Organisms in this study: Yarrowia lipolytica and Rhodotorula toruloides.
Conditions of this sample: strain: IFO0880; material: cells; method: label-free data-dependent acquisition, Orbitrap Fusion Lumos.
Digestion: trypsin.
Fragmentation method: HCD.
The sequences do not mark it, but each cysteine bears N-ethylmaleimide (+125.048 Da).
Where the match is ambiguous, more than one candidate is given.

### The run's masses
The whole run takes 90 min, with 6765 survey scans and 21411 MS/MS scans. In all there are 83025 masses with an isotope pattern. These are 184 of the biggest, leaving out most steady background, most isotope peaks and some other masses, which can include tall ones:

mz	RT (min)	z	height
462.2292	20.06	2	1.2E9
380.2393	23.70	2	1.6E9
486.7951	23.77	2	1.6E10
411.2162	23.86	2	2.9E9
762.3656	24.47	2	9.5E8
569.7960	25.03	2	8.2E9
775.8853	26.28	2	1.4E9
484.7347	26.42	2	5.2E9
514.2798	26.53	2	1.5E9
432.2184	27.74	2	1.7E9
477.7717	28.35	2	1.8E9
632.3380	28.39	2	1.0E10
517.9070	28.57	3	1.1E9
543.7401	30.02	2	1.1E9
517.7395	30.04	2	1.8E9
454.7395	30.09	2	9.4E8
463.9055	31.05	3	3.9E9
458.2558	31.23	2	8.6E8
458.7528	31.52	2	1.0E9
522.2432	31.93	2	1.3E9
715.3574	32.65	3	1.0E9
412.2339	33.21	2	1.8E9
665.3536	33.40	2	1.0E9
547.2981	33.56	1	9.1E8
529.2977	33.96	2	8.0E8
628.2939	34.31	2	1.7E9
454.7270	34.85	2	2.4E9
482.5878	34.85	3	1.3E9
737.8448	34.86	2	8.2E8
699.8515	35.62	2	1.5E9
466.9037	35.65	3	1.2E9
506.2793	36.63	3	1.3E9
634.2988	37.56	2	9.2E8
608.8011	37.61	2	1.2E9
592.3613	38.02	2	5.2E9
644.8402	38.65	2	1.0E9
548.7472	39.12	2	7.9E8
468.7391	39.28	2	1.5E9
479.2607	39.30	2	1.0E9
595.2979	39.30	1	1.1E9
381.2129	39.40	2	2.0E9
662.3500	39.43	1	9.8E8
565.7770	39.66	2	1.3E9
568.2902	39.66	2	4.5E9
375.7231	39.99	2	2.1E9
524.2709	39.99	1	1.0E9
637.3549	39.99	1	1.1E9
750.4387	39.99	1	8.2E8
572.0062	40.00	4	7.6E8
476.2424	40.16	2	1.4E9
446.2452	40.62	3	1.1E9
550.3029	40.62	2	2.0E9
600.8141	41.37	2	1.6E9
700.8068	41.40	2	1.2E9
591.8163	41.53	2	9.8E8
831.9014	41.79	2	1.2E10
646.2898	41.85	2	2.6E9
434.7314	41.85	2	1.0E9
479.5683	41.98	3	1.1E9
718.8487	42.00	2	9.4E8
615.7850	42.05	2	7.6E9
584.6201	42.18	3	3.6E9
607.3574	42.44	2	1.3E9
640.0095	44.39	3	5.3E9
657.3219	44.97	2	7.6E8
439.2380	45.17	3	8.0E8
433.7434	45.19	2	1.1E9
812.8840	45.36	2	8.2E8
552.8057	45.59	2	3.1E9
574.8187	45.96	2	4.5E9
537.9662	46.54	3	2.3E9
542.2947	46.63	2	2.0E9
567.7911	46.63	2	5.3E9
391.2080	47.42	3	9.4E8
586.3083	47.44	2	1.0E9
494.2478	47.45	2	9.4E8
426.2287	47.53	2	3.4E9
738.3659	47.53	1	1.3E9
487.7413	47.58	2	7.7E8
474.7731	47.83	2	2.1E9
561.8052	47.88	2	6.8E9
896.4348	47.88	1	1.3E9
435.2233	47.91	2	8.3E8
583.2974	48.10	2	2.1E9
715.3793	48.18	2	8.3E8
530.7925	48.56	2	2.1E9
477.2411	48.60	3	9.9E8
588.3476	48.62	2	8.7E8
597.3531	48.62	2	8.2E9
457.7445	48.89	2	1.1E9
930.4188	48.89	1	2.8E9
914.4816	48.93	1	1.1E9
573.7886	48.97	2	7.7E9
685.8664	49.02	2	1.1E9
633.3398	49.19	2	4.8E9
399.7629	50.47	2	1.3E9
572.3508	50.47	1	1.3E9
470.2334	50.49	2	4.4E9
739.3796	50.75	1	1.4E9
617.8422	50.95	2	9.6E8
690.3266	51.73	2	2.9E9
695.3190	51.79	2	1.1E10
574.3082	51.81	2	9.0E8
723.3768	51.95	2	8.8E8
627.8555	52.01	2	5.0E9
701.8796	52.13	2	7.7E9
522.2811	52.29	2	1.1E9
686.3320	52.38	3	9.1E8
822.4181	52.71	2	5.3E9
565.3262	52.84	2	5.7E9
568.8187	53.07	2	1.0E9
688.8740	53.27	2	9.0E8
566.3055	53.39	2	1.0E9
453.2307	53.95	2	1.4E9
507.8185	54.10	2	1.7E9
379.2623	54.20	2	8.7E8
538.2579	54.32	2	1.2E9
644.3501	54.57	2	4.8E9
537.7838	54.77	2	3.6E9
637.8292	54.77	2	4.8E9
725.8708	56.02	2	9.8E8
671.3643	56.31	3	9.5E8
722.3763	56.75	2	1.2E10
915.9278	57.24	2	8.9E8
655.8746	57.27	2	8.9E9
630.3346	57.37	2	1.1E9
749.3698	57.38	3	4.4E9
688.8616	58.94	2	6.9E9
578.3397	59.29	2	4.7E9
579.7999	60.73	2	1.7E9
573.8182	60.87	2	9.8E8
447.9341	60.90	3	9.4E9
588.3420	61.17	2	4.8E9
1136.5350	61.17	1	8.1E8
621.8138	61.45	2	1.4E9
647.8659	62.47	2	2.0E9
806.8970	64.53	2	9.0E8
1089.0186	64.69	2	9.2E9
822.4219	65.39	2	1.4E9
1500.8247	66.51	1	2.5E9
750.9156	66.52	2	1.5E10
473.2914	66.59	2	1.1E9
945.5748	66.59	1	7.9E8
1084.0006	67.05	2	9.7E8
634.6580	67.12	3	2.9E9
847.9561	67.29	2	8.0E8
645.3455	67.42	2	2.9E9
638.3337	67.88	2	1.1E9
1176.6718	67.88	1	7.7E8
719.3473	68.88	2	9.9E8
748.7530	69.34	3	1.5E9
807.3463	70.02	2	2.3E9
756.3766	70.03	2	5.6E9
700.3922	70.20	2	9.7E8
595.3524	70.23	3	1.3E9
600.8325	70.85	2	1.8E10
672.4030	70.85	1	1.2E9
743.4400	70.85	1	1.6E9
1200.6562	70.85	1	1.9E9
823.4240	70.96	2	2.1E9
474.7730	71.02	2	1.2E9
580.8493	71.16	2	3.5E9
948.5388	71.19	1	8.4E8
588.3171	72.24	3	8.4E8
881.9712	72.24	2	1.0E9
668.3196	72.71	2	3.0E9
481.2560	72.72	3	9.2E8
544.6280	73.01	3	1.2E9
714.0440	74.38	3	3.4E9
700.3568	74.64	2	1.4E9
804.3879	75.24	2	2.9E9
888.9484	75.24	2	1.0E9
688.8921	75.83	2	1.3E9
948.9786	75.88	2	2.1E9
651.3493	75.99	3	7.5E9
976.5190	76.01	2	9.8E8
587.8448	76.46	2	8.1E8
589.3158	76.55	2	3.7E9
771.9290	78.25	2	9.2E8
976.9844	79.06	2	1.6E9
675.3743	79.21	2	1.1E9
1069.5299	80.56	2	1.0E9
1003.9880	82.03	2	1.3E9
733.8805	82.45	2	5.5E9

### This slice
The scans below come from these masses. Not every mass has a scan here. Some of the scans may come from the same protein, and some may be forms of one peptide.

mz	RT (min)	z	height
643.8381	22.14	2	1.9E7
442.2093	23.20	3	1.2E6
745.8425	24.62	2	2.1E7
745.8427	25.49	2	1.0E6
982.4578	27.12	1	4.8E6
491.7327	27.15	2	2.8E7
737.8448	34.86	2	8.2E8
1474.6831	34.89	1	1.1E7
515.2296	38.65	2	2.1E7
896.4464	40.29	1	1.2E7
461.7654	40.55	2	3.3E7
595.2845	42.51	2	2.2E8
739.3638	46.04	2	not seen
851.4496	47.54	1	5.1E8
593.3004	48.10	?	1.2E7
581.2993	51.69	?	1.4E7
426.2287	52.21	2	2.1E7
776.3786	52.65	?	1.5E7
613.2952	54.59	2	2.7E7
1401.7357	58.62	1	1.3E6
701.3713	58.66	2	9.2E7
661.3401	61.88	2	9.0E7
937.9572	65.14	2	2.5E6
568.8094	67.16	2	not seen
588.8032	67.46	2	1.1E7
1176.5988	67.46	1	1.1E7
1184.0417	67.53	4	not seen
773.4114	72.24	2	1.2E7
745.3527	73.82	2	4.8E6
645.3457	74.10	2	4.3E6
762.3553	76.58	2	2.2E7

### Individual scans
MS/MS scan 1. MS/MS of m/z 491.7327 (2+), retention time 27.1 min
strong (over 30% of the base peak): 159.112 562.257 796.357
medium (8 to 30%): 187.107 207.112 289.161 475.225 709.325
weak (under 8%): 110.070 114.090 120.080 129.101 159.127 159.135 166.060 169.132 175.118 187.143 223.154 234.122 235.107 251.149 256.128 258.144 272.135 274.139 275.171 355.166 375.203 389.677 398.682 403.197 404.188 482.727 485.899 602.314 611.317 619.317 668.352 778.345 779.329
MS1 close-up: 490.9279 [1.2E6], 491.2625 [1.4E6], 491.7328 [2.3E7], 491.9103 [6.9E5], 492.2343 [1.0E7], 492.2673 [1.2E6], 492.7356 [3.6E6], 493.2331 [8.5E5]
Annotated peaks: 175.12 is y1 +R, 289.16 is y2 +N, 404.19 is y3 +D, 475.23 is y4 +A, 562.26 is y5 +S, 709.33 is y6 +F, 355.17 is y6^2, 796.36 is y7 +S, 398.68 is y7^2, 187.11 is b2 +SV, 274.14 is b3 +S, 272.14 is y2-NH3, 778.35 is y7-H2O, 779.33 is y7-NH3, 389.68 is y7-H2O^2, 256.13 is b3-H2O, 403.20 is b4-H2O, 159.11 is a2, 482.73 is precursor-H2O^2, 207.11 is int SF-CO, 235.11 is int SF, 120.08 is imm(F)
Ranked matches:
1. SVSFSADNR [confident, 99%]
From: Putative CPC2 protein (AAT19DRAFT_9909, A0A2T0A1B8)

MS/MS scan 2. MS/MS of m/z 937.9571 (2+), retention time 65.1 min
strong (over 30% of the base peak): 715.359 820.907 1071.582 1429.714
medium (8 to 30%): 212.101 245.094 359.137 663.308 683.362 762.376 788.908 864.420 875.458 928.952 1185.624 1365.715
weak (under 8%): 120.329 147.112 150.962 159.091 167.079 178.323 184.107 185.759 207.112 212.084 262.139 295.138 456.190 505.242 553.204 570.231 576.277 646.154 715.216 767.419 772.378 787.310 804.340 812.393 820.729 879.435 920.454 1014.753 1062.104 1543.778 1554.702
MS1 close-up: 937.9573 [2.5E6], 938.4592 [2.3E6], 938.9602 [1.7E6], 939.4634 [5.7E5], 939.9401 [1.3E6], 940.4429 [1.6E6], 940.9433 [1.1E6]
Annotated peaks: 147.11 is y1 +K, 262.14 is y2 +D, 505.24 is y4 +GW, 576.28 is y5 +A, 663.31 is y6 +S, 762.38 is y7 +V, 875.46 is y8 +I, 1071.58 is y10 +PV, 1185.62 is y11 +N, 1429.71 is y13 +PM(ox), 715.36 is y13^2, 772.38 is y14^2 +N, 820.91 is y15^2 +P, 864.42 is y16^2 +S, 804.34 is b7, 1365.72 is y13-CH4SO, 683.36 is y13-CH4SO^2, 788.91 is y15-CH4SO^2, 812.39 is y15-NH3^2, 787.31 is b7-NH3, 207.11 is a2, 928.95 is precursor-H2O^2, 184.11 is int PN-CO, 212.10 is int PN, 245.09 is int PM(ox), 359.14 is int NPM(ox), 456.19 is int PNPM(ox), 570.23 is int PNPM(ox)N, 159.09 is imm(W)
Ranked matches:
1. FSPNPM(ox)NPVIVSAGWDK [confident, 99%]
From: Putative CPC2 protein (AAT19DRAFT_9909, A0A2T0A1B8)

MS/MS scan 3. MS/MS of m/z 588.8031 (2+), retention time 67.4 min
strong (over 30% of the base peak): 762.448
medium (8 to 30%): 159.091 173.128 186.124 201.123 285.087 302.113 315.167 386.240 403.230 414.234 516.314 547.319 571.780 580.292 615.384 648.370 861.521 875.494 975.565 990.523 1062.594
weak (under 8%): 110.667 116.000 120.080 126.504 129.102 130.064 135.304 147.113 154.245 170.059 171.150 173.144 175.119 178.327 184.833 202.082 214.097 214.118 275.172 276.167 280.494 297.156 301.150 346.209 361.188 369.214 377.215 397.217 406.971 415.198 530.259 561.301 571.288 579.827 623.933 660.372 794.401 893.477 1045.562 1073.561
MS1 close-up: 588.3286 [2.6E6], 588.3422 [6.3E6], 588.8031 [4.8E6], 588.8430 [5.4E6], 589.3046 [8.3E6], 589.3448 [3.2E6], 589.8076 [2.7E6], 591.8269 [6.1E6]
Annotated peaks: 175.12 is y1 +R, 276.17 is y2 +T, 377.22 is y3 +T, 547.32 is y5 +GL, 648.37 is y6 +T, 875.49 is y8 +LN, 990.52 is y9 +D, 302.11 is b2 +WD, 415.20 is b3 +L, 580.29 is precursor-NH3^2, 159.09 is imm(W)
Ranked matches:
1. WDLNTGLTTR [confident, 99%]
From: Putative CPC2 protein (AAT19DRAFT_9909, A0A2T0A1B8)

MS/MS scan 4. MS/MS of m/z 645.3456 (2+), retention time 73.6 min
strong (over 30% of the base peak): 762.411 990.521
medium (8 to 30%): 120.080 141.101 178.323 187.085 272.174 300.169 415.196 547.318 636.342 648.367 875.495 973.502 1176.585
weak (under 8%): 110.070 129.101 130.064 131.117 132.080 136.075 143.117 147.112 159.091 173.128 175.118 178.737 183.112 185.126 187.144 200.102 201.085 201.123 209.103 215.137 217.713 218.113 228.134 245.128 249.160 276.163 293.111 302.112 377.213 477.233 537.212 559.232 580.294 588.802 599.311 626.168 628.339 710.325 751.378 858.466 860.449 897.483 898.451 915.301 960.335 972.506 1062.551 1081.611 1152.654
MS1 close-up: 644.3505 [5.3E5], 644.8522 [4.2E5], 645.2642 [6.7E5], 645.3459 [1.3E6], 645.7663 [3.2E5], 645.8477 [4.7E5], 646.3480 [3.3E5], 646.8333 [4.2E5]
Relative to scan 3, the neutral mass is about 113.09 Da heavier. Recurring here: that scan's y1, y2, y3, y5, y6, y8 and y9. Moved by the same mass: that scan's b2 to 415.20 (b3 here).
Annotated peaks: 175.12 is y1 +R, 276.16 is y2 +T, 377.21 is y3 +T, 547.32 is y5 +GL, 648.37 is y6 +T, 762.41 is y7 +N, 875.50 is y8 +L, 990.52 is y9 +D, 1176.59 is y10 +W, 588.80 is y10^2, 300.17 is b2 +LW, 415.20 is b3 +D, 858.47 is y8-NH3, 972.51 is y9-H2O, 973.50 is y9-NH3, 580.29 is y10-NH3^2, 272.17 is a2, 636.34 is precursor-H2O^2, 187.14 is int LT-CO, 215.14 is int LT, 228.13 is int LN, 302.11 is int WD, 159.09 is imm(W)
Ranked matches:
1. LWDLNTGLTTR [confident, 99%]
From: Putative CPC2 protein (AAT19DRAFT_9909, A0A2T0A1B8)

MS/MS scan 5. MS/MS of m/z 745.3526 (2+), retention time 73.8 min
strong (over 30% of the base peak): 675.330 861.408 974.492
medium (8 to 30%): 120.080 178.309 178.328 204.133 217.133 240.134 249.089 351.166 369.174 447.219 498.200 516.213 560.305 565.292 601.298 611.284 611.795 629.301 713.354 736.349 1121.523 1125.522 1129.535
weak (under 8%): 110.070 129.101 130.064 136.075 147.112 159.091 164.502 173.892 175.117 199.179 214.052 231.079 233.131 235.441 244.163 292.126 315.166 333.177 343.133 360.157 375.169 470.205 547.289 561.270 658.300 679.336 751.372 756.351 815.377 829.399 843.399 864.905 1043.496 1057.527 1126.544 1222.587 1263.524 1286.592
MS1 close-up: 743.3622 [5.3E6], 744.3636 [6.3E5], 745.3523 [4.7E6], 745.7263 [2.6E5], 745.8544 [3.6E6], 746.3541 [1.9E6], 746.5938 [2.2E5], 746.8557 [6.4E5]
Annotated peaks: 147.11 is y1 +K, 204.13 is y2 +G, 333.18 is y3 +E, 447.22 is y4 +N, 560.31 is y5 +L, 675.33 is y6 +D, 861.41 is y7 +W, 974.49 is y8 +L, 1121.52 is y9 +M(ox), 561.27 is y9^2, 1222.59 is y10 +T, 611.80 is y10^2, 369.17 is b4, 516.21 is b5 +M(ox), 629.30 is b6 +L, 815.38 is b7 +W, 1043.50 is b9 +DL, 1286.59 is b11 +NE, 129.10 is y1-H2O, 315.17 is y3-H2O, 658.30 is y6-NH3, 843.40 is y7-H2O, 1057.53 is y9-CH4SO, 351.17 is b4-H2O, 498.20 is b5-H2O, 611.28 is b6-H2O, 240.13 is a3, 601.30 is a6, 713.35 is precursor-CH4SO^2, 736.35 is precursor-H2O^2, 231.08 is int TM(ox)-H2O, 249.09 is int TM(ox), 159.09 is imm(W)
Ranked matches:
1. D(-h2o)GITM(ox)LWDLNEGK [probable, 85%]
2. none of these [unlikely, 15%]
From: Putative CPC2 protein (AAT19DRAFT_9909, A0A2T0A1B8)

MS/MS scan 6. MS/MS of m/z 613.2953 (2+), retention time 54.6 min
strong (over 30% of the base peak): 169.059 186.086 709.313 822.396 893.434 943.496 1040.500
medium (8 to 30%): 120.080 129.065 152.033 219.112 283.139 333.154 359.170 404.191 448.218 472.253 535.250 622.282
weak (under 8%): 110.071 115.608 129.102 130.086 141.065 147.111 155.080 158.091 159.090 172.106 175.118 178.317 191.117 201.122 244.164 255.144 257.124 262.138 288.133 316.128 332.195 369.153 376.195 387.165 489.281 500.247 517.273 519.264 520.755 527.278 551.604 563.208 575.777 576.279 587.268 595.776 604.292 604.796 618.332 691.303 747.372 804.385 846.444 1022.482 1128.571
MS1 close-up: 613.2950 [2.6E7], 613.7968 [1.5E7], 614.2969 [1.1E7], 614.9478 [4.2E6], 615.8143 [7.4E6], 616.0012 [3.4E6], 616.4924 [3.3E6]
Annotated peaks: 147.11 is y1 +K, 262.14 is y2 +D, 448.22 is y3 +W, 535.25 is y4 +S, 622.28 is y5 +S, 709.31 is y6 +S, 822.40 is y7 +L, 893.43 is y8 +A, 1040.50 is y9 +F, 520.76 is y9^2, 186.09 is b2 +GQ, 333.15 is b3 +F, 404.19 is b4 +A, 517.27 is b5 +L, 129.10 is y1-H2O, 130.09 is y1-NH3, 691.30 is y6-H2O, 804.39 is y7-H2O, 1022.48 is y9-H2O, 575.78 is y10-H2O^2, 169.06 is b2-NH3, 316.13 is b3-NH3, 387.17 is b4-NH3, 500.25 is b5-NH3, 158.09 is a2, 376.20 is a4, 489.28 is a5, 604.29 is precursor-H2O^2, 191.12 is int FA-CO, 201.12 is int LS, 219.11 is int FA, 332.20 is int FAL, 120.08 is imm(F), 159.09 is imm(W), 576.28 is y10-H2O^2+i, 604.80 is precursor-H2O^2+i
Ranked matches:
1. GQFALSSSWDK [confident, 99%]
From: Putative CPC2 protein (AAT19DRAFT_9909, A0A2T0A1B8)

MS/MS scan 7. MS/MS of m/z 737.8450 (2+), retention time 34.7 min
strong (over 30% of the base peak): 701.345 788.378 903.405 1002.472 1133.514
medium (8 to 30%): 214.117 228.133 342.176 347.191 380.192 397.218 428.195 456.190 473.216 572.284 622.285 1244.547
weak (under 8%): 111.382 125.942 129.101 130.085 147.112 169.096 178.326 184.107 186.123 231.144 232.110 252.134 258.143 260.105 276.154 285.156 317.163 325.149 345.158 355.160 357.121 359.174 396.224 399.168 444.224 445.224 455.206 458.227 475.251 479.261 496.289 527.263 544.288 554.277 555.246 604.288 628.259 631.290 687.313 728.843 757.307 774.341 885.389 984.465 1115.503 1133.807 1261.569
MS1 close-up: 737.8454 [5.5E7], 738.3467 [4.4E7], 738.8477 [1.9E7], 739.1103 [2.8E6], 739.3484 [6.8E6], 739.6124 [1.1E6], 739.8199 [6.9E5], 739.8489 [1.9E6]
Annotated peaks: 147.11 is y1 +K, 276.15 is y2 +E, 347.19 is y3 +A, 475.25 is y4 +Q, 604.29 is y5 +E, 701.35 is y6 +P, 788.38 is y7 +S, 903.41 is y8 +D, 1002.47 is y9 +V, 1133.51 is y10 +M, 1261.57 is y11 +Q, 631.29 is y11^2, 214.12 is b3 +GGV, 342.18 is b4 +Q, 473.22 is b5 +M, 572.28 is b6 +V, 687.31 is b7 +D, 774.34 is b8 +S, 129.10 is y1-H2O, 130.09 is y1-NH3, 258.14 is y2-H2O, 458.23 is y4-NH3, 885.39 is y8-H2O, 984.47 is y9-H2O, 1115.50 is y10-H2O, 1244.55 is y11-NH3, 622.29 is y11-H2O^2, 325.15 is b4-NH3, 455.21 is b5-H2O, 456.19 is b5-NH3, 554.28 is b6-H2O, 757.31 is b8-NH3, 186.12 is a3, 445.22 is a5, 544.29 is a6, 728.84 is precursor-H2O^2, 228.13 is int VQ, 232.11 is int QM-CO, 260.11 is int QM, 285.16 is int GVQ, 355.16 is int PEQ, 359.17 is int VQM
Ranked matches:
1. GGVQMVDSPEQAEK [confident, 99%]
From: Succinate--CoA ligase [ADP-forming] subunit beta, mitochondrial (FGENESH: predicted gene_8.240, A0A0K3CFM7)

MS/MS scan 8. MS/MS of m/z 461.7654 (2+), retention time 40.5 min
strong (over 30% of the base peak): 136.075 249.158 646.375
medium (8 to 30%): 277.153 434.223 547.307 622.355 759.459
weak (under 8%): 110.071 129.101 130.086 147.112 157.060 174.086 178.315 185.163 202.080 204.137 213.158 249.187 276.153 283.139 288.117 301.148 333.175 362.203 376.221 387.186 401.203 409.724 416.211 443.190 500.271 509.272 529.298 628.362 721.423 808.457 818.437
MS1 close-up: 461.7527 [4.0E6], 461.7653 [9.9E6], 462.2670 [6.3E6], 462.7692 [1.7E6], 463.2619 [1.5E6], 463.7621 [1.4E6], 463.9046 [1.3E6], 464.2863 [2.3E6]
Annotated peaks: 147.11 is y1 +K, 276.15 is y2 +E, 333.18 is y3 +G, 434.22 is y4 +T, 547.31 is y5 +L, 646.38 is y6 +V, 759.46 is y7 +I, 277.15 is b2 +YI, 376.22 is b3 +V, 129.10 is y1-H2O, 130.09 is y1-NH3, 416.21 is y4-H2O, 529.30 is y5-H2O, 628.36 is y6-H2O, 249.16 is a2, 185.16 is int IV-CO, 213.16 is int IV, 288.12 is int TGE, 401.20 is int LTGE, 136.08 is imm(Y)
Ranked matches:
1. YIVLTGEK [confident, 99%]
From: BY PROTMAP: gi|472582353|gb|EMS20045.1| calcofluor white hypersensitive protein [Rhodosporidium toruloides NP11] gi|647400258|emb|CDR45558.1| RHTO0S11e01970g1_1 [Rhodosporidium toruloides] (FGENESH: predicted gene_3.70, A0A0K3CA62)
Another precursor seems to contribute: NSVLFGGTK (2+, m/z 461.75): 202.08 is b2, 301.15 is b3, 362.20 is y4, 509.27 is y5, 622.36 is y6, 721.42 is y7, 808.46 is y8

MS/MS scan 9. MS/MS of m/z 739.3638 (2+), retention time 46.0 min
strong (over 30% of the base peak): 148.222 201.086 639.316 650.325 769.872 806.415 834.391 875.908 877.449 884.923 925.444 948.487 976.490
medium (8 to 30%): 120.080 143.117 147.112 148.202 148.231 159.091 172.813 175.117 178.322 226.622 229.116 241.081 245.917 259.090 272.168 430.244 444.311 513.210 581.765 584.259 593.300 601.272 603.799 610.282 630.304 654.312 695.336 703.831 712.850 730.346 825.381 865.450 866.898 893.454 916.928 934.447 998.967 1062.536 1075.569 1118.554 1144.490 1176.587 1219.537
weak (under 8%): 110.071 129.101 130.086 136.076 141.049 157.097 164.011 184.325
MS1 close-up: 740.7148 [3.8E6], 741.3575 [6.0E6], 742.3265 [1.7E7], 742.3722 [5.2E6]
Annotated peaks: 175.12 is y1 +R, 272.17 is y2 +P, 430.24 is y4 +GT, 593.30 is y5 +Y, 650.33 is y6 +G, 806.42 is y8 +GV, 877.45 is y9 +A, 948.49 is y10 +A, 1062.54 is y11 +N, 1176.59 is y12 +N, 654.31 is y13^2 +M, 601.27 is b6, 513.21 is b5-NH3, 584.26 is b6-NH3, 143.12 is a2, 730.35 is precursor-H2O^2, 136.08 is imm(Y)
Ranked matches:
1. GLMNNAAGVGYGTPR [confident, 99%]
From: BY PROTMAP: gi|647396404|emb|CDR38565.1| RHTO0S03e10880g1_1 [Rhodosporidium toruloides] (FGENESH: predicted gene_17.97, A0A0K3CQW5)

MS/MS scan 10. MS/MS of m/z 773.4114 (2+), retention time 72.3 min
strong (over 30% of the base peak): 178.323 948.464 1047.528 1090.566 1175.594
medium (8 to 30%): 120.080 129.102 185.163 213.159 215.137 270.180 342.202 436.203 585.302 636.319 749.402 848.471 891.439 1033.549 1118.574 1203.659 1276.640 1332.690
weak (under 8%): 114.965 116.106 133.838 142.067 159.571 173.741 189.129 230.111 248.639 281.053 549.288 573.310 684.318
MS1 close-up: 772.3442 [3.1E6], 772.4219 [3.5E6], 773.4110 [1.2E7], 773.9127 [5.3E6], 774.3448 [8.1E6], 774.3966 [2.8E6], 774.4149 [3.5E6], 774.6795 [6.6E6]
Annotated peaks: 573.31 is y5, 891.44 is y8 +GNF, 948.46 is y9 +G, 1047.53 is y10 +V, 1118.57 is y11 +A, 1175.59 is y12 +G, 1276.64 is y13 +T, 270.18 is b3 +GVL, 129.10 is a2, 185.16 is int VL-CO, 213.16 is int VL, 215.14 is int LT, 230.11 is int TGA, 120.08 is imm(F)
Ranked matches:
1. GVLTGAVGGNFGPFPR [probable, 90%]
From: BY PROTMAP: gi|647396404|emb|CDR38565.1| RHTO0S03e10880g1_1 [Rhodosporidium toruloides] (FGENESH: predicted gene_17.97, A0A0K3CQW5)

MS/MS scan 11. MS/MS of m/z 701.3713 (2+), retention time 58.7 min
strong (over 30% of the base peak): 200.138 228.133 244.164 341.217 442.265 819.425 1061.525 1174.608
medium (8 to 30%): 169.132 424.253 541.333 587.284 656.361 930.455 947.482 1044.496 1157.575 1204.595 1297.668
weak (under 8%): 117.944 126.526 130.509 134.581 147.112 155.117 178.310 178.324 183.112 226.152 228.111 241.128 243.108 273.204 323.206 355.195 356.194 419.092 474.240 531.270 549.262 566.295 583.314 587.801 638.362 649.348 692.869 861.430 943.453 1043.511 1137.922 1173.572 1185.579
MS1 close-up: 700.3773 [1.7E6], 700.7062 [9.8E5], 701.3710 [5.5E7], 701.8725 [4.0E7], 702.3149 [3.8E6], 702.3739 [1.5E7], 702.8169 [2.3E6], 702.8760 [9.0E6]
Annotated peaks: 147.11 is y1 +K, 244.16 is y2 +P, 442.27 is y4 +PT, 541.33 is y5 +V, 656.36 is y6 +D, 819.43 is y7 +Y, 947.48 is y8 +Q, 474.24 is y8^2, 1061.53 is y9 +N, 531.27 is y9^2, 1174.61 is y10 +L, 587.80 is y10^2, 228.13 is b2 +NL, 341.22 is b3 +L, 583.31 is b5 +NQ, 226.15 is y2-H2O, 424.25 is y4-H2O, 930.46 is y8-NH3, 1043.51 is y9-H2O, 1044.50 is y9-NH3, 1157.58 is y10-NH3, 323.21 is b3-H2O, 566.30 is b5-NH3, 943.45 is b8-NH3, 200.14 is a2, 243.11 is int NQ, 356.19 is int LNQ
Ranked matches:
1. NLLNQYDVPTPK [confident, 99%]
From: Succinate--CoA ligase [ADP-forming] subunit beta, mitochondrial (FGENESH: predicted gene_8.240, A0A0K3CFM7)

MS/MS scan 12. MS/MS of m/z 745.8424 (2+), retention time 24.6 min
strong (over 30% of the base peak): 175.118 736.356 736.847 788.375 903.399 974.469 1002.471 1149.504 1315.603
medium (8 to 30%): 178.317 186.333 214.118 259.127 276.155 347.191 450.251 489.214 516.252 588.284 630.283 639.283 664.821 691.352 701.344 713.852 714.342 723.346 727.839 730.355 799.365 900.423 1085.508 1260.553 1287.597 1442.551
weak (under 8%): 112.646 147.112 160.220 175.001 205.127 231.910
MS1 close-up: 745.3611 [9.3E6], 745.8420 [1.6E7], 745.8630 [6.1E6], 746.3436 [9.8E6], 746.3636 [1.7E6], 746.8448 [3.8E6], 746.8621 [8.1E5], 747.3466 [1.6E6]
Compared with scan 7, this peptide measures about 15.99 Da heavier. Recurring here: scan 7's b3, y1, y2, y3, y6, y7, y8 and y9. Moved by the same mass, divided by the ion's charge: scan 7's b5 to 489.21, b6 to 588.28, y10 to 1149.50, y11^2 to 639.28.
Annotated peaks: 147.11 is y1 +K, 276.16 is y2 +E, 347.19 is y3 +A, 701.34 is y6 +PEQ, 788.38 is y7 +S, 903.40 is y8 +D, 1002.47 is y9 +V, 1149.50 is y10 +M(ox), 639.28 is y11^2 +Q, 214.12 is b3 +GGV, 489.21 is b5 +QM(ox), 588.28 is b6 +V, 259.13 is y2-NH3, 1085.51 is y10-CH4SO, 1260.55 is y11-NH3, 630.28 is y11-H2O^2
Ranked matches:
1. GGVQM(ox)VDSPEQAEK [confident, 99%]
From: Succinate--CoA ligase [ADP-forming] subunit beta, mitochondrial (FGENESH: predicted gene_8.240, A0A0K3CFM7)

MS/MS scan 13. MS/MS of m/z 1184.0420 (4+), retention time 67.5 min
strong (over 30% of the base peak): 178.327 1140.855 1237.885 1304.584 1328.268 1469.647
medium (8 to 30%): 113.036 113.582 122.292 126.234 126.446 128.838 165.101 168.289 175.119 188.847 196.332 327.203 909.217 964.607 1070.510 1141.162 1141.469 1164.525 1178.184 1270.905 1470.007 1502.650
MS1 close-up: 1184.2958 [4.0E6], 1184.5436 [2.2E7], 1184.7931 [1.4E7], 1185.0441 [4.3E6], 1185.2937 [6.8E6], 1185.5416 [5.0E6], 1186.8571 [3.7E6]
Annotated peaks: none made
Ranked matches: unknown

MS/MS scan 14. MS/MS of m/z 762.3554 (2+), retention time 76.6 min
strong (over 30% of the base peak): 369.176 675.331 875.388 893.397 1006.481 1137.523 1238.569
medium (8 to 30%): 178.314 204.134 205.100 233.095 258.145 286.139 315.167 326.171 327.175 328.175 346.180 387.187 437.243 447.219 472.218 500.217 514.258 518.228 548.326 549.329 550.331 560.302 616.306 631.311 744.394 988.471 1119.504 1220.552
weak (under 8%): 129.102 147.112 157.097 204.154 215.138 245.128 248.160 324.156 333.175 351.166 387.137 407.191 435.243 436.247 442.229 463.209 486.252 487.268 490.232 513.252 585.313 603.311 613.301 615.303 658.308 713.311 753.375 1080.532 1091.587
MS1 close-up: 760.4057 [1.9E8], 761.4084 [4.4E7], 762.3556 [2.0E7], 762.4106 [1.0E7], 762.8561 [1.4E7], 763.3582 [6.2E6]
Compared with scan 5, this peptide measures about 34.01 Da heavier. Shared peaks include that scan's y1, y2, y3, y4, y5 and y6.
Annotated peaks: 147.11 is y1 +K, 204.13 is y2 +G, 333.18 is y3 +E, 447.22 is y4 +N, 560.30 is y5 +L, 675.33 is y6 +D, 893.40 is y7 +W(diox), 1006.48 is y8 +L, 1137.52 is y9 +M, 1238.57 is y10 +T, 286.14 is b3 +DGI, 387.19 is b4 +T, 518.23 is b5 +M, 631.31 is b6 +L, 129.10 is y1-H2O, 315.17 is y3-H2O, 658.31 is y6-NH3, 875.39 is y7-H2O, 988.47 is y8-H2O, 1119.50 is y9-H2O, 1220.55 is y10-H2O, 369.18 is b4-H2O, 500.22 is b5-H2O, 613.30 is b6-H2O, 258.15 is a3, 490.23 is a5, 603.31 is a6, 205.10 is int TM-CO, 215.14 is int IT, 233.10 is int TM, 346.18 is int ITM
Ranked matches:
1. DGITMLW(diox)DLNEGK [probable, 90%]
From: Putative CPC2 protein (AAT19DRAFT_9909, A0A2T0A1B8)

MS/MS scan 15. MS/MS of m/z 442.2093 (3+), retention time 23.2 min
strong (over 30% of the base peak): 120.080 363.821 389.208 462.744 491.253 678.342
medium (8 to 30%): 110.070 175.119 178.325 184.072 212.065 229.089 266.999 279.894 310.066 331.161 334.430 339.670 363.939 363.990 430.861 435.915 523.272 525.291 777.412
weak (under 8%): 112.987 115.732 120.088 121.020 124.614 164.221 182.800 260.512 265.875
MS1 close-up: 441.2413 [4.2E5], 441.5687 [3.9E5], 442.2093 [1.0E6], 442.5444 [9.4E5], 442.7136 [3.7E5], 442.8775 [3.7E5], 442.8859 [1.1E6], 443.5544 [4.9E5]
Annotated peaks: none made
Ranked matches: unassigned

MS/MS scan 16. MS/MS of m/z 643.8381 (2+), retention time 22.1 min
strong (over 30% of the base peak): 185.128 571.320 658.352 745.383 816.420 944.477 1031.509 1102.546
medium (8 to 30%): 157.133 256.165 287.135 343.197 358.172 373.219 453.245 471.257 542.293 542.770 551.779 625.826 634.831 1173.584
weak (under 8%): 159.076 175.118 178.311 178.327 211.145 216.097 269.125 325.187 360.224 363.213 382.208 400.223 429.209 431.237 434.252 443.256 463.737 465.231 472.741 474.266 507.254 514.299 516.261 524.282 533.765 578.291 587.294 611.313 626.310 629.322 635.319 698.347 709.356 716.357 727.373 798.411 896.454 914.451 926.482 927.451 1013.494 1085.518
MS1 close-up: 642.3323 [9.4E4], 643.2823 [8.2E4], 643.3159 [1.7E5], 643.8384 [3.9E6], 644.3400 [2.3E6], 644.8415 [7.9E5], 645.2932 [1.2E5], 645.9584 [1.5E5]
Annotated peaks: 175.12 is y1 +R, 373.22 is y3 +PT, 474.27 is y4 +T, 571.32 is y5 +P, 658.35 is y6 +S, 745.38 is y7 +S, 816.42 is y8 +A, 944.48 is y9 +Q, 472.74 is y9^2, 1031.51 is y10 +S, 516.26 is y10^2, 1102.55 is y11 +A, 551.78 is y11^2, 1173.58 is y12 +A, 587.29 is y12^2, 185.13 is b2 +LA, 256.17 is b3 +A, 343.20 is b4 +S, 471.26 is b5 +Q, 542.29 is b6 +A, 629.32 is b7 +S, 716.36 is b8 +S, 914.45 is b10 +PT, 727.37 is y7-H2O, 798.41 is y8-H2O, 927.45 is y9-NH3, 463.74 is y9-H2O^2, 1013.49 is y10-H2O, 507.25 is y10-H2O^2, 1085.52 is y11-NH3, 542.77 is y11-H2O^2, 578.29 is y12-H2O^2, 325.19 is b4-H2O, 453.25 is b5-H2O, 524.28 is b6-H2O, 611.31 is b7-H2O, 698.35 is b8-H2O, 896.45 is b10-H2O, 157.13 is a2, 514.30 is a6, 634.83 is precursor-H2O^2, 635.32 is precursor-NH3^2, 159.08 is int AS, 216.10 is int SQ, 269.13 is int ASQ-H2O, 287.14 is int ASQ, 358.17 is int AASQ
Ranked matches:
1. LAASQASSPTPTR [confident, 99%]
From: BY PROTMAP: gi|472582353|gb|EMS20045.1| calcofluor white hypersensitive protein [Rhodosporidium toruloides NP11] gi|647400258|emb|CDR45558.1| RHTO0S11e01970g1_1 [Rhodosporidium toruloides] (FGENESH: predicted gene_3.70, A0A0K3CA62)

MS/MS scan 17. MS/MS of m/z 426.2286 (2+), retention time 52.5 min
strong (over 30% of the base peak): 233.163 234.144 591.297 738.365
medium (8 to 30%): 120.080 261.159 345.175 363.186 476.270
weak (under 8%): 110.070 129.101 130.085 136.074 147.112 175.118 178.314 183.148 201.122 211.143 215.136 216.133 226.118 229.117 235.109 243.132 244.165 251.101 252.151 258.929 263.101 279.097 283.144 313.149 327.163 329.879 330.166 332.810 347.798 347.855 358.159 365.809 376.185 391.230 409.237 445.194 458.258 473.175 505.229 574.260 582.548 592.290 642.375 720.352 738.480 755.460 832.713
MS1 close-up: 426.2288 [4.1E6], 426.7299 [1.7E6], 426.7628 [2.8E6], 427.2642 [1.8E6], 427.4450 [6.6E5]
Annotated peaks: 147.11 is y1 +K, 234.14 is y2 +S, 363.19 is y3 +E, 476.27 is y4 +L, 591.30 is y5 +D, 738.37 is y6 +F, 261.16 is b2 +IF, 376.19 is b3 +D, 129.10 is y1-H2O, 130.09 is y1-NH3, 216.13 is y2-H2O, 345.18 is y3-H2O, 458.26 is y4-H2O, 720.35 is y6-H2O, 233.16 is a2, 201.12 is int DL-CO, 229.12 is int DL, 235.11 is int FD-CO, 243.13 is int LE, 263.10 is int FD, 330.17 is int LES, 358.16 is int DLE, 445.19 is int DLES, 505.23 is int FDLE, 120.08 is imm(F)
Ranked matches:
1. IFDLESK [confident, 99%]
From: Putative CPC2 protein (AAT19DRAFT_9909, A0A2T0A1B8)

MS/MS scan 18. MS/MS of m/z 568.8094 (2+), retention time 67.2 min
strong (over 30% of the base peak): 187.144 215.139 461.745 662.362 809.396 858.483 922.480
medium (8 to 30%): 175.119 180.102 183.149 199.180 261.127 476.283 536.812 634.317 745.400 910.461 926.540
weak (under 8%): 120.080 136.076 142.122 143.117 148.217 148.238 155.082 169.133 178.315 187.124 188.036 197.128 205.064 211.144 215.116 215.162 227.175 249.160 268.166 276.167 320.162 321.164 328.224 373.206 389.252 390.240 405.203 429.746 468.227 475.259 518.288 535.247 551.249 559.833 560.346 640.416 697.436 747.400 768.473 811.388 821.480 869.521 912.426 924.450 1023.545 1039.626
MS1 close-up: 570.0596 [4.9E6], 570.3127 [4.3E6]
Annotated peaks: 175.12 is y1 +R, 276.17 is y2 +T, 389.25 is y3 +L, 476.28 is y4 +S, 662.36 is y5 +W, 809.40 is y6 +M(ox), 405.20 is y6^2, 922.48 is y7 +I, 461.75 is y7^2, 518.29 is y8^2 +I, 215.14 is b2 +TI, 328.22 is b3 +I, 475.26 is b4 +M(ox), 745.40 is y6-CH4SO, 373.21 is y6-CH4SO^2, 858.48 is y7-CH4SO, 429.75 is y7-CH4SO^2, 197.13 is b2-H2O, 187.14 is a2, 536.81 is precursor-CH4SO^2, 199.18 is int II-CO, 227.18 is int II, 261.13 is int IM(ox)
Ranked matches:
1. TIIM(ox)WSLTR [confident, 99%]
From: Putative CPC2 protein (AAT19DRAFT_9909, A0A2T0A1B8)

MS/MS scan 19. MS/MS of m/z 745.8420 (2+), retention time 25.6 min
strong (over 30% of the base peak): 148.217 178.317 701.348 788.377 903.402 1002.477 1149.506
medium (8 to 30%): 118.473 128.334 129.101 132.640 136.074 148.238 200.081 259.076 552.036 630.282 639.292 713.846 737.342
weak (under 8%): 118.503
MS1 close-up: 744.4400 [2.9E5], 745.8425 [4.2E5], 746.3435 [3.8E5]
Same precursor as scan 12. Recurring here: that scan's y6, y7, y8, y9, y10 and y11^2.
Annotated peaks: 701.35 is y6, 788.38 is y7 +S, 903.40 is y8 +D, 1002.48 is y9 +V, 1149.51 is y10 +M(ox), 639.29 is y11^2 +Q, 129.10 is y1-H2O, 630.28 is y11-H2O^2, 713.85 is precursor-CH4SO^2, 737.34 is precursor-NH3^2
Ranked matches:
1. GGVQM(ox)VDSPEQAEK [probable, 90%]
From: Succinate--CoA ligase [ADP-forming] subunit beta, mitochondrial (FGENESH: predicted gene_8.240, A0A0K3CFM7)

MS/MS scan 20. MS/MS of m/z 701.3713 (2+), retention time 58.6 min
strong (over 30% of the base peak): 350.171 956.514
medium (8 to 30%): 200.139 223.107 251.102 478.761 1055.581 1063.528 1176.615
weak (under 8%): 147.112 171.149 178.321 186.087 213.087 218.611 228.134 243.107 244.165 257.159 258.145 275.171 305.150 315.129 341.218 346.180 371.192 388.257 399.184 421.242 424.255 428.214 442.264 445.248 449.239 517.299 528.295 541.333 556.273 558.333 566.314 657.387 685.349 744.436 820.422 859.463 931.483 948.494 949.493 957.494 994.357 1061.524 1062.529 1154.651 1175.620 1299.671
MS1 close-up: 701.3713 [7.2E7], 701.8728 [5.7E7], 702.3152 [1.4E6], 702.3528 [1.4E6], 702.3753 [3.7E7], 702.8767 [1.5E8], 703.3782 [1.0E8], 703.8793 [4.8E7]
The same precursor as scan 11 and at about the same time. Recurring here: that scan's b2, b3, y1, y2, y4, y5 and y9.
Annotated peaks: 147.11 is y1 +K, 244.17 is y2 +P, 442.26 is y4 +PT, 541.33 is y5 +V, 1061.52 is y9, 228.13 is b2 +NL, 341.22 is b3 +L, 424.26 is y4-H2O, 200.14 is a2
Ranked matches:
1. NLLNQYDVPTPK [likely, 80%]
2. none of these [unlikely, 20%]
From: Succinate--CoA ligase [ADP-forming] subunit beta, mitochondrial (FGENESH: predicted gene_8.240, A0A0K3CFM7), if the peptide is right

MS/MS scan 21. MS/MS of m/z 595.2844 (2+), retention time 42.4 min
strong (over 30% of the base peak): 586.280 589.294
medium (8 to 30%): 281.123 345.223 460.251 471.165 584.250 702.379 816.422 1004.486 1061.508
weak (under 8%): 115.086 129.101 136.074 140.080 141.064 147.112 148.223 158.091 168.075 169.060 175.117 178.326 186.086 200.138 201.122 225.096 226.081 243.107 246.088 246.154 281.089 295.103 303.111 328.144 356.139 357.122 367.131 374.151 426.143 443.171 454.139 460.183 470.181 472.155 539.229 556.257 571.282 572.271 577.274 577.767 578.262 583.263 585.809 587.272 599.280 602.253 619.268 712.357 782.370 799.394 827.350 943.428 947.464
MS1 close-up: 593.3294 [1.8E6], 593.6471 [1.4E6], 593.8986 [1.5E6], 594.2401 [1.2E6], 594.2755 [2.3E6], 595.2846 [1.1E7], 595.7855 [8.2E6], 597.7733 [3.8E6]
Annotated peaks: 175.12 is y1 +R, 246.15 is y2 +A, 345.22 is y3 +V, 460.25 is y4 +D, 589.29 is y5 +E, 702.38 is y6 +I, 816.42 is y7 +N, 947.46 is y8 +M, 1004.49 is y9 +G, 1061.51 is y10 +G, 186.09 is b2 +QG, 243.11 is b3 +G, 374.15 is b4 +M, 571.28 is y5-H2O, 572.27 is y5-NH3, 799.39 is y7-NH3, 168.08 is b2-H2O, 169.06 is b2-NH3, 225.10 is b3-H2O, 226.08 is b3-NH3, 356.14 is b4-H2O, 357.12 is b4-NH3, 470.18 is b5-H2O, 471.17 is b5-NH3, 583.26 is b6-H2O, 584.25 is b6-NH3, 827.35 is b8-H2O, 158.09 is a2, 586.28 is precursor-H2O^2, 246.09 is int MN, 303.11 is int GMN
Ranked matches:
1. QGGMNIEDVAR [confident, 99%]
From: Succinate--CoA ligase [ADP-forming] subunit beta, mitochondrial (FGENESH: predicted gene_8.240, A0A0K3CFM7)

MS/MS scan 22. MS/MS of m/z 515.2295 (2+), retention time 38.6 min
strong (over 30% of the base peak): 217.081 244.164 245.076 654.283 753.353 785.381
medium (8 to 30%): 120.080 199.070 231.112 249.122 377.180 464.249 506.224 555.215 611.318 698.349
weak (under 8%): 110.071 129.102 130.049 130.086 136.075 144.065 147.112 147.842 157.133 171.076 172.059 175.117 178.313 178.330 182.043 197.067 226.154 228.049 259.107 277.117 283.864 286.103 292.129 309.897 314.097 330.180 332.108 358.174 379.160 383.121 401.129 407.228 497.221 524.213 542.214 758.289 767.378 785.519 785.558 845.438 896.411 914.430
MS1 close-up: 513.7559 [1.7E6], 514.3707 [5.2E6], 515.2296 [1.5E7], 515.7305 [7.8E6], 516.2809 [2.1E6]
Annotated peaks: 147.11 is y1 +K, 244.16 is y2 +P, 407.23 is y3 +Y, 464.25 is y4 +G, 611.32 is y5 +F, 698.35 is y6 +S, 785.38 is y7 +S, 914.43 is y8 +E, 245.08 is b2 +DE, 332.11 is b3 +S, 129.10 is y1-H2O, 130.09 is y1-NH3, 226.15 is y2-H2O, 896.41 is y8-H2O, 314.10 is b3-H2O, 401.13 is b4-H2O, 217.08 is a2, 506.22 is precursor-H2O^2, 292.13 is int SFG, 379.16 is int SSFG, 120.08 is imm(F), 136.08 is imm(Y)
Ranked matches:
1. DESSFGYPK [confident, 99%]
From: Putative CPC2 protein (AAT19DRAFT_9909, A0A2T0A1B8)

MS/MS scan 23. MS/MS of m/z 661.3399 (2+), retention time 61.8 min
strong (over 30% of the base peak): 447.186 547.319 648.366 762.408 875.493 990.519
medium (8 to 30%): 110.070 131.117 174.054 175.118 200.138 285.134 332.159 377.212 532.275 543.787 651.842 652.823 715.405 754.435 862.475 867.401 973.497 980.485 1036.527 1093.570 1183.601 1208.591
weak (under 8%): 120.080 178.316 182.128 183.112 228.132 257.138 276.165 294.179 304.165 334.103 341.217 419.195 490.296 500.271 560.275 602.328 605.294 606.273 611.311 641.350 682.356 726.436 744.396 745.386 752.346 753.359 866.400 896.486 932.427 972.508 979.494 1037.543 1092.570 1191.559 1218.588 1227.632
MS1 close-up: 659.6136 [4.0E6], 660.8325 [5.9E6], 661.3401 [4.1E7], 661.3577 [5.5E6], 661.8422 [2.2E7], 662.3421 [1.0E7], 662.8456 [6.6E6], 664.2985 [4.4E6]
Against scan 4, the neutral mass is about 31.99 Da heavier. Shared peaks include that scan's y1, y2, y3, y5, y6, y7, y8 and y9. Moved by the same mass: that scan's b2 to 332.16, b3 to 447.19, y10 to 1208.59.
Annotated peaks: 175.12 is y1 +R, 276.17 is y2 +T, 377.21 is y3 +T, 490.30 is y4 +L, 547.32 is y5 +G, 648.37 is y6 +T, 762.41 is y7 +N, 875.49 is y8 +L, 990.52 is y9 +D, 1208.59 is y10 +W(diox), 332.16 is b2 +LW(diox), 447.19 is b3 +D, 560.28 is b4 +L, 744.40 is y7-H2O, 745.39 is y7-NH3, 972.51 is y9-H2O, 973.50 is y9-NH3, 1191.56 is y10-NH3, 304.17 is a2, 419.20 is a3, 532.28 is a4, 652.82 is precursor-NH3^2, 200.14 is int LN-CO, 228.13 is int LN, 334.10 is int W(diox)D
Ranked matches:
1. LW(diox)DLNTGLTTR [probable, 90%]
From: Putative CPC2 protein (AAT19DRAFT_9909, A0A2T0A1B8)

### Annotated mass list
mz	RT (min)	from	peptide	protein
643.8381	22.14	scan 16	LAASQASSPTPTR	BY PROTMAP: gi|472582353|gb|EMS20045.1| calcofluor white hypersensitive protein [Rhodosporidium toruloides NP11] gi|647400258|emb|CDR45558.1| RHTO0S11e01970g1_1 [Rhodosporidium toruloides] (A0A0K3CA62)
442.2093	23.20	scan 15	unknown	-
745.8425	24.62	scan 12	GGVQM(ox)VDSPEQAEK	Succinate--CoA ligase [ADP-forming] subunit beta, mitochondrial (A0A0K3CFM7)
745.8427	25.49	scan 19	GGVQM(ox)VDSPEQAEK	Succinate--CoA ligase [ADP-forming] subunit beta, mitochondrial (A0A0K3CFM7)
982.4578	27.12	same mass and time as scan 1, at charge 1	SVSFSADNR	Putative CPC2 protein (A0A2T0A1B8)
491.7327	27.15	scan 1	SVSFSADNR	Putative CPC2 protein (A0A2T0A1B8)
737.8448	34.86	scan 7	GGVQMVDSPEQAEK	Succinate--CoA ligase [ADP-forming] subunit beta, mitochondrial (A0A0K3CFM7)
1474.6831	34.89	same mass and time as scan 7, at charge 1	GGVQMVDSPEQAEK	Succinate--CoA ligase [ADP-forming] subunit beta, mitochondrial (A0A0K3CFM7)
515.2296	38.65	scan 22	DESSFGYPK	Putative CPC2 protein (A0A2T0A1B8)
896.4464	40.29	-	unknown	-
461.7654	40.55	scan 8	YIVLTGEK	BY PROTMAP: gi|472582353|gb|EMS20045.1| calcofluor white hypersensitive protein [Rhodosporidium toruloides NP11] gi|647400258|emb|CDR45558.1| RHTO0S11e01970g1_1 [Rhodosporidium toruloides] (A0A0K3CA62)
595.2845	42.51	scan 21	QGGMNIEDVAR	Succinate--CoA ligase [ADP-forming] subunit beta, mitochondrial (A0A0K3CFM7)
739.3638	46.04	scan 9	GLMNNAAGVGYGTPR	BY PROTMAP: gi|647396404|emb|CDR38565.1| RHTO0S03e10880g1_1 [Rhodosporidium toruloides] (A0A0K3CQW5)
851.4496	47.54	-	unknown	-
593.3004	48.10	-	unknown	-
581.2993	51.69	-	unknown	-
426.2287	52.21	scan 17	IFDLESK	Putative CPC2 protein (A0A2T0A1B8)
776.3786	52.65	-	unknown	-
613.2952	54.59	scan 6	GQFALSSSWDK	Putative CPC2 protein (A0A2T0A1B8)
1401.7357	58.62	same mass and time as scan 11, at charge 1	NLLNQYDVPTPK	Succinate--CoA ligase [ADP-forming] subunit beta, mitochondrial (A0A0K3CFM7)
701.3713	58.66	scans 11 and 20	NLLNQYDVPTPK	Succinate--CoA ligase [ADP-forming] subunit beta, mitochondrial (A0A0K3CFM7)
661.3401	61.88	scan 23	LW(diox)DLNTGLTTR	Putative CPC2 protein (A0A2T0A1B8)
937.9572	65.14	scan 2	FSPNPM(ox)NPVIVSAGWDK	Putative CPC2 protein (A0A2T0A1B8)
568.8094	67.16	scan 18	TIIM(ox)WSLTR	Putative CPC2 protein (A0A2T0A1B8)
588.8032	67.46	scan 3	WDLNTGLTTR	Putative CPC2 protein (A0A2T0A1B8)
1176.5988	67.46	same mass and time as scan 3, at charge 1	WDLNTGLTTR	Putative CPC2 protein (A0A2T0A1B8)
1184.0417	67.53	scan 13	unknown	-
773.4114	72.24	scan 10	GVLTGAVGGNFGPFPR	BY PROTMAP: gi|647396404|emb|CDR38565.1| RHTO0S03e10880g1_1 [Rhodosporidium toruloides] (A0A0K3CQW5)
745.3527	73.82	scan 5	D(-h2o)GITM(ox)LWDLNEGK	Putative CPC2 protein (A0A2T0A1B8)
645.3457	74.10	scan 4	LWDLNTGLTTR	Putative CPC2 protein (A0A2T0A1B8)
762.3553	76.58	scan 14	DGITMLW(diox)DLNEGK	Putative CPC2 protein (A0A2T0A1B8)

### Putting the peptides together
- Scans 1, 2, 3, 4, 5, 6, 14, 17, 18, 22 and 23: 9 peptides of Putative CPC2 protein (AAT19DRAFT_9909, A0A2T0A1B8). These scans cover residues 39-56, 75-85, 89-99, 110-118, 156-172, 213-225 and 258-264 of its 313 residues.
- Scans 7, 11, 12, 19 and 21: 3 peptides of Succinate--CoA ligase [ADP-forming] subunit beta, mitochondrial (FGENESH: predicted gene_8.240, A0A0K3CFM7). These scans cover residues 35-46, 92-105 and 162-172 of its 420 residues. Scan 20 may belong here too.
- Scans 8 and 16: 2 peptides of BY PROTMAP: gi|472582353|gb|EMS20045.1| calcofluor white hypersensitive protein [Rhodosporidium toruloides NP11] gi|647400258|emb|CDR45558.1| RHTO0S11e01970g1_1 [Rhodosporidium toruloides] (FGENESH: predicted gene_3.70, A0A0K3CA62). These scans cover residues 681-693 and 1060-1067 of its 1104 residues.
- Scans 9 and 10: 2 peptides of BY PROTMAP: gi|647396404|emb|CDR38565.1| RHTO0S03e10880g1_1 [Rhodosporidium toruloides] (FGENESH: predicted gene_17.97, A0A0K3CQW5). These scans cover residues 64-79 and 130-144 of its 673 residues.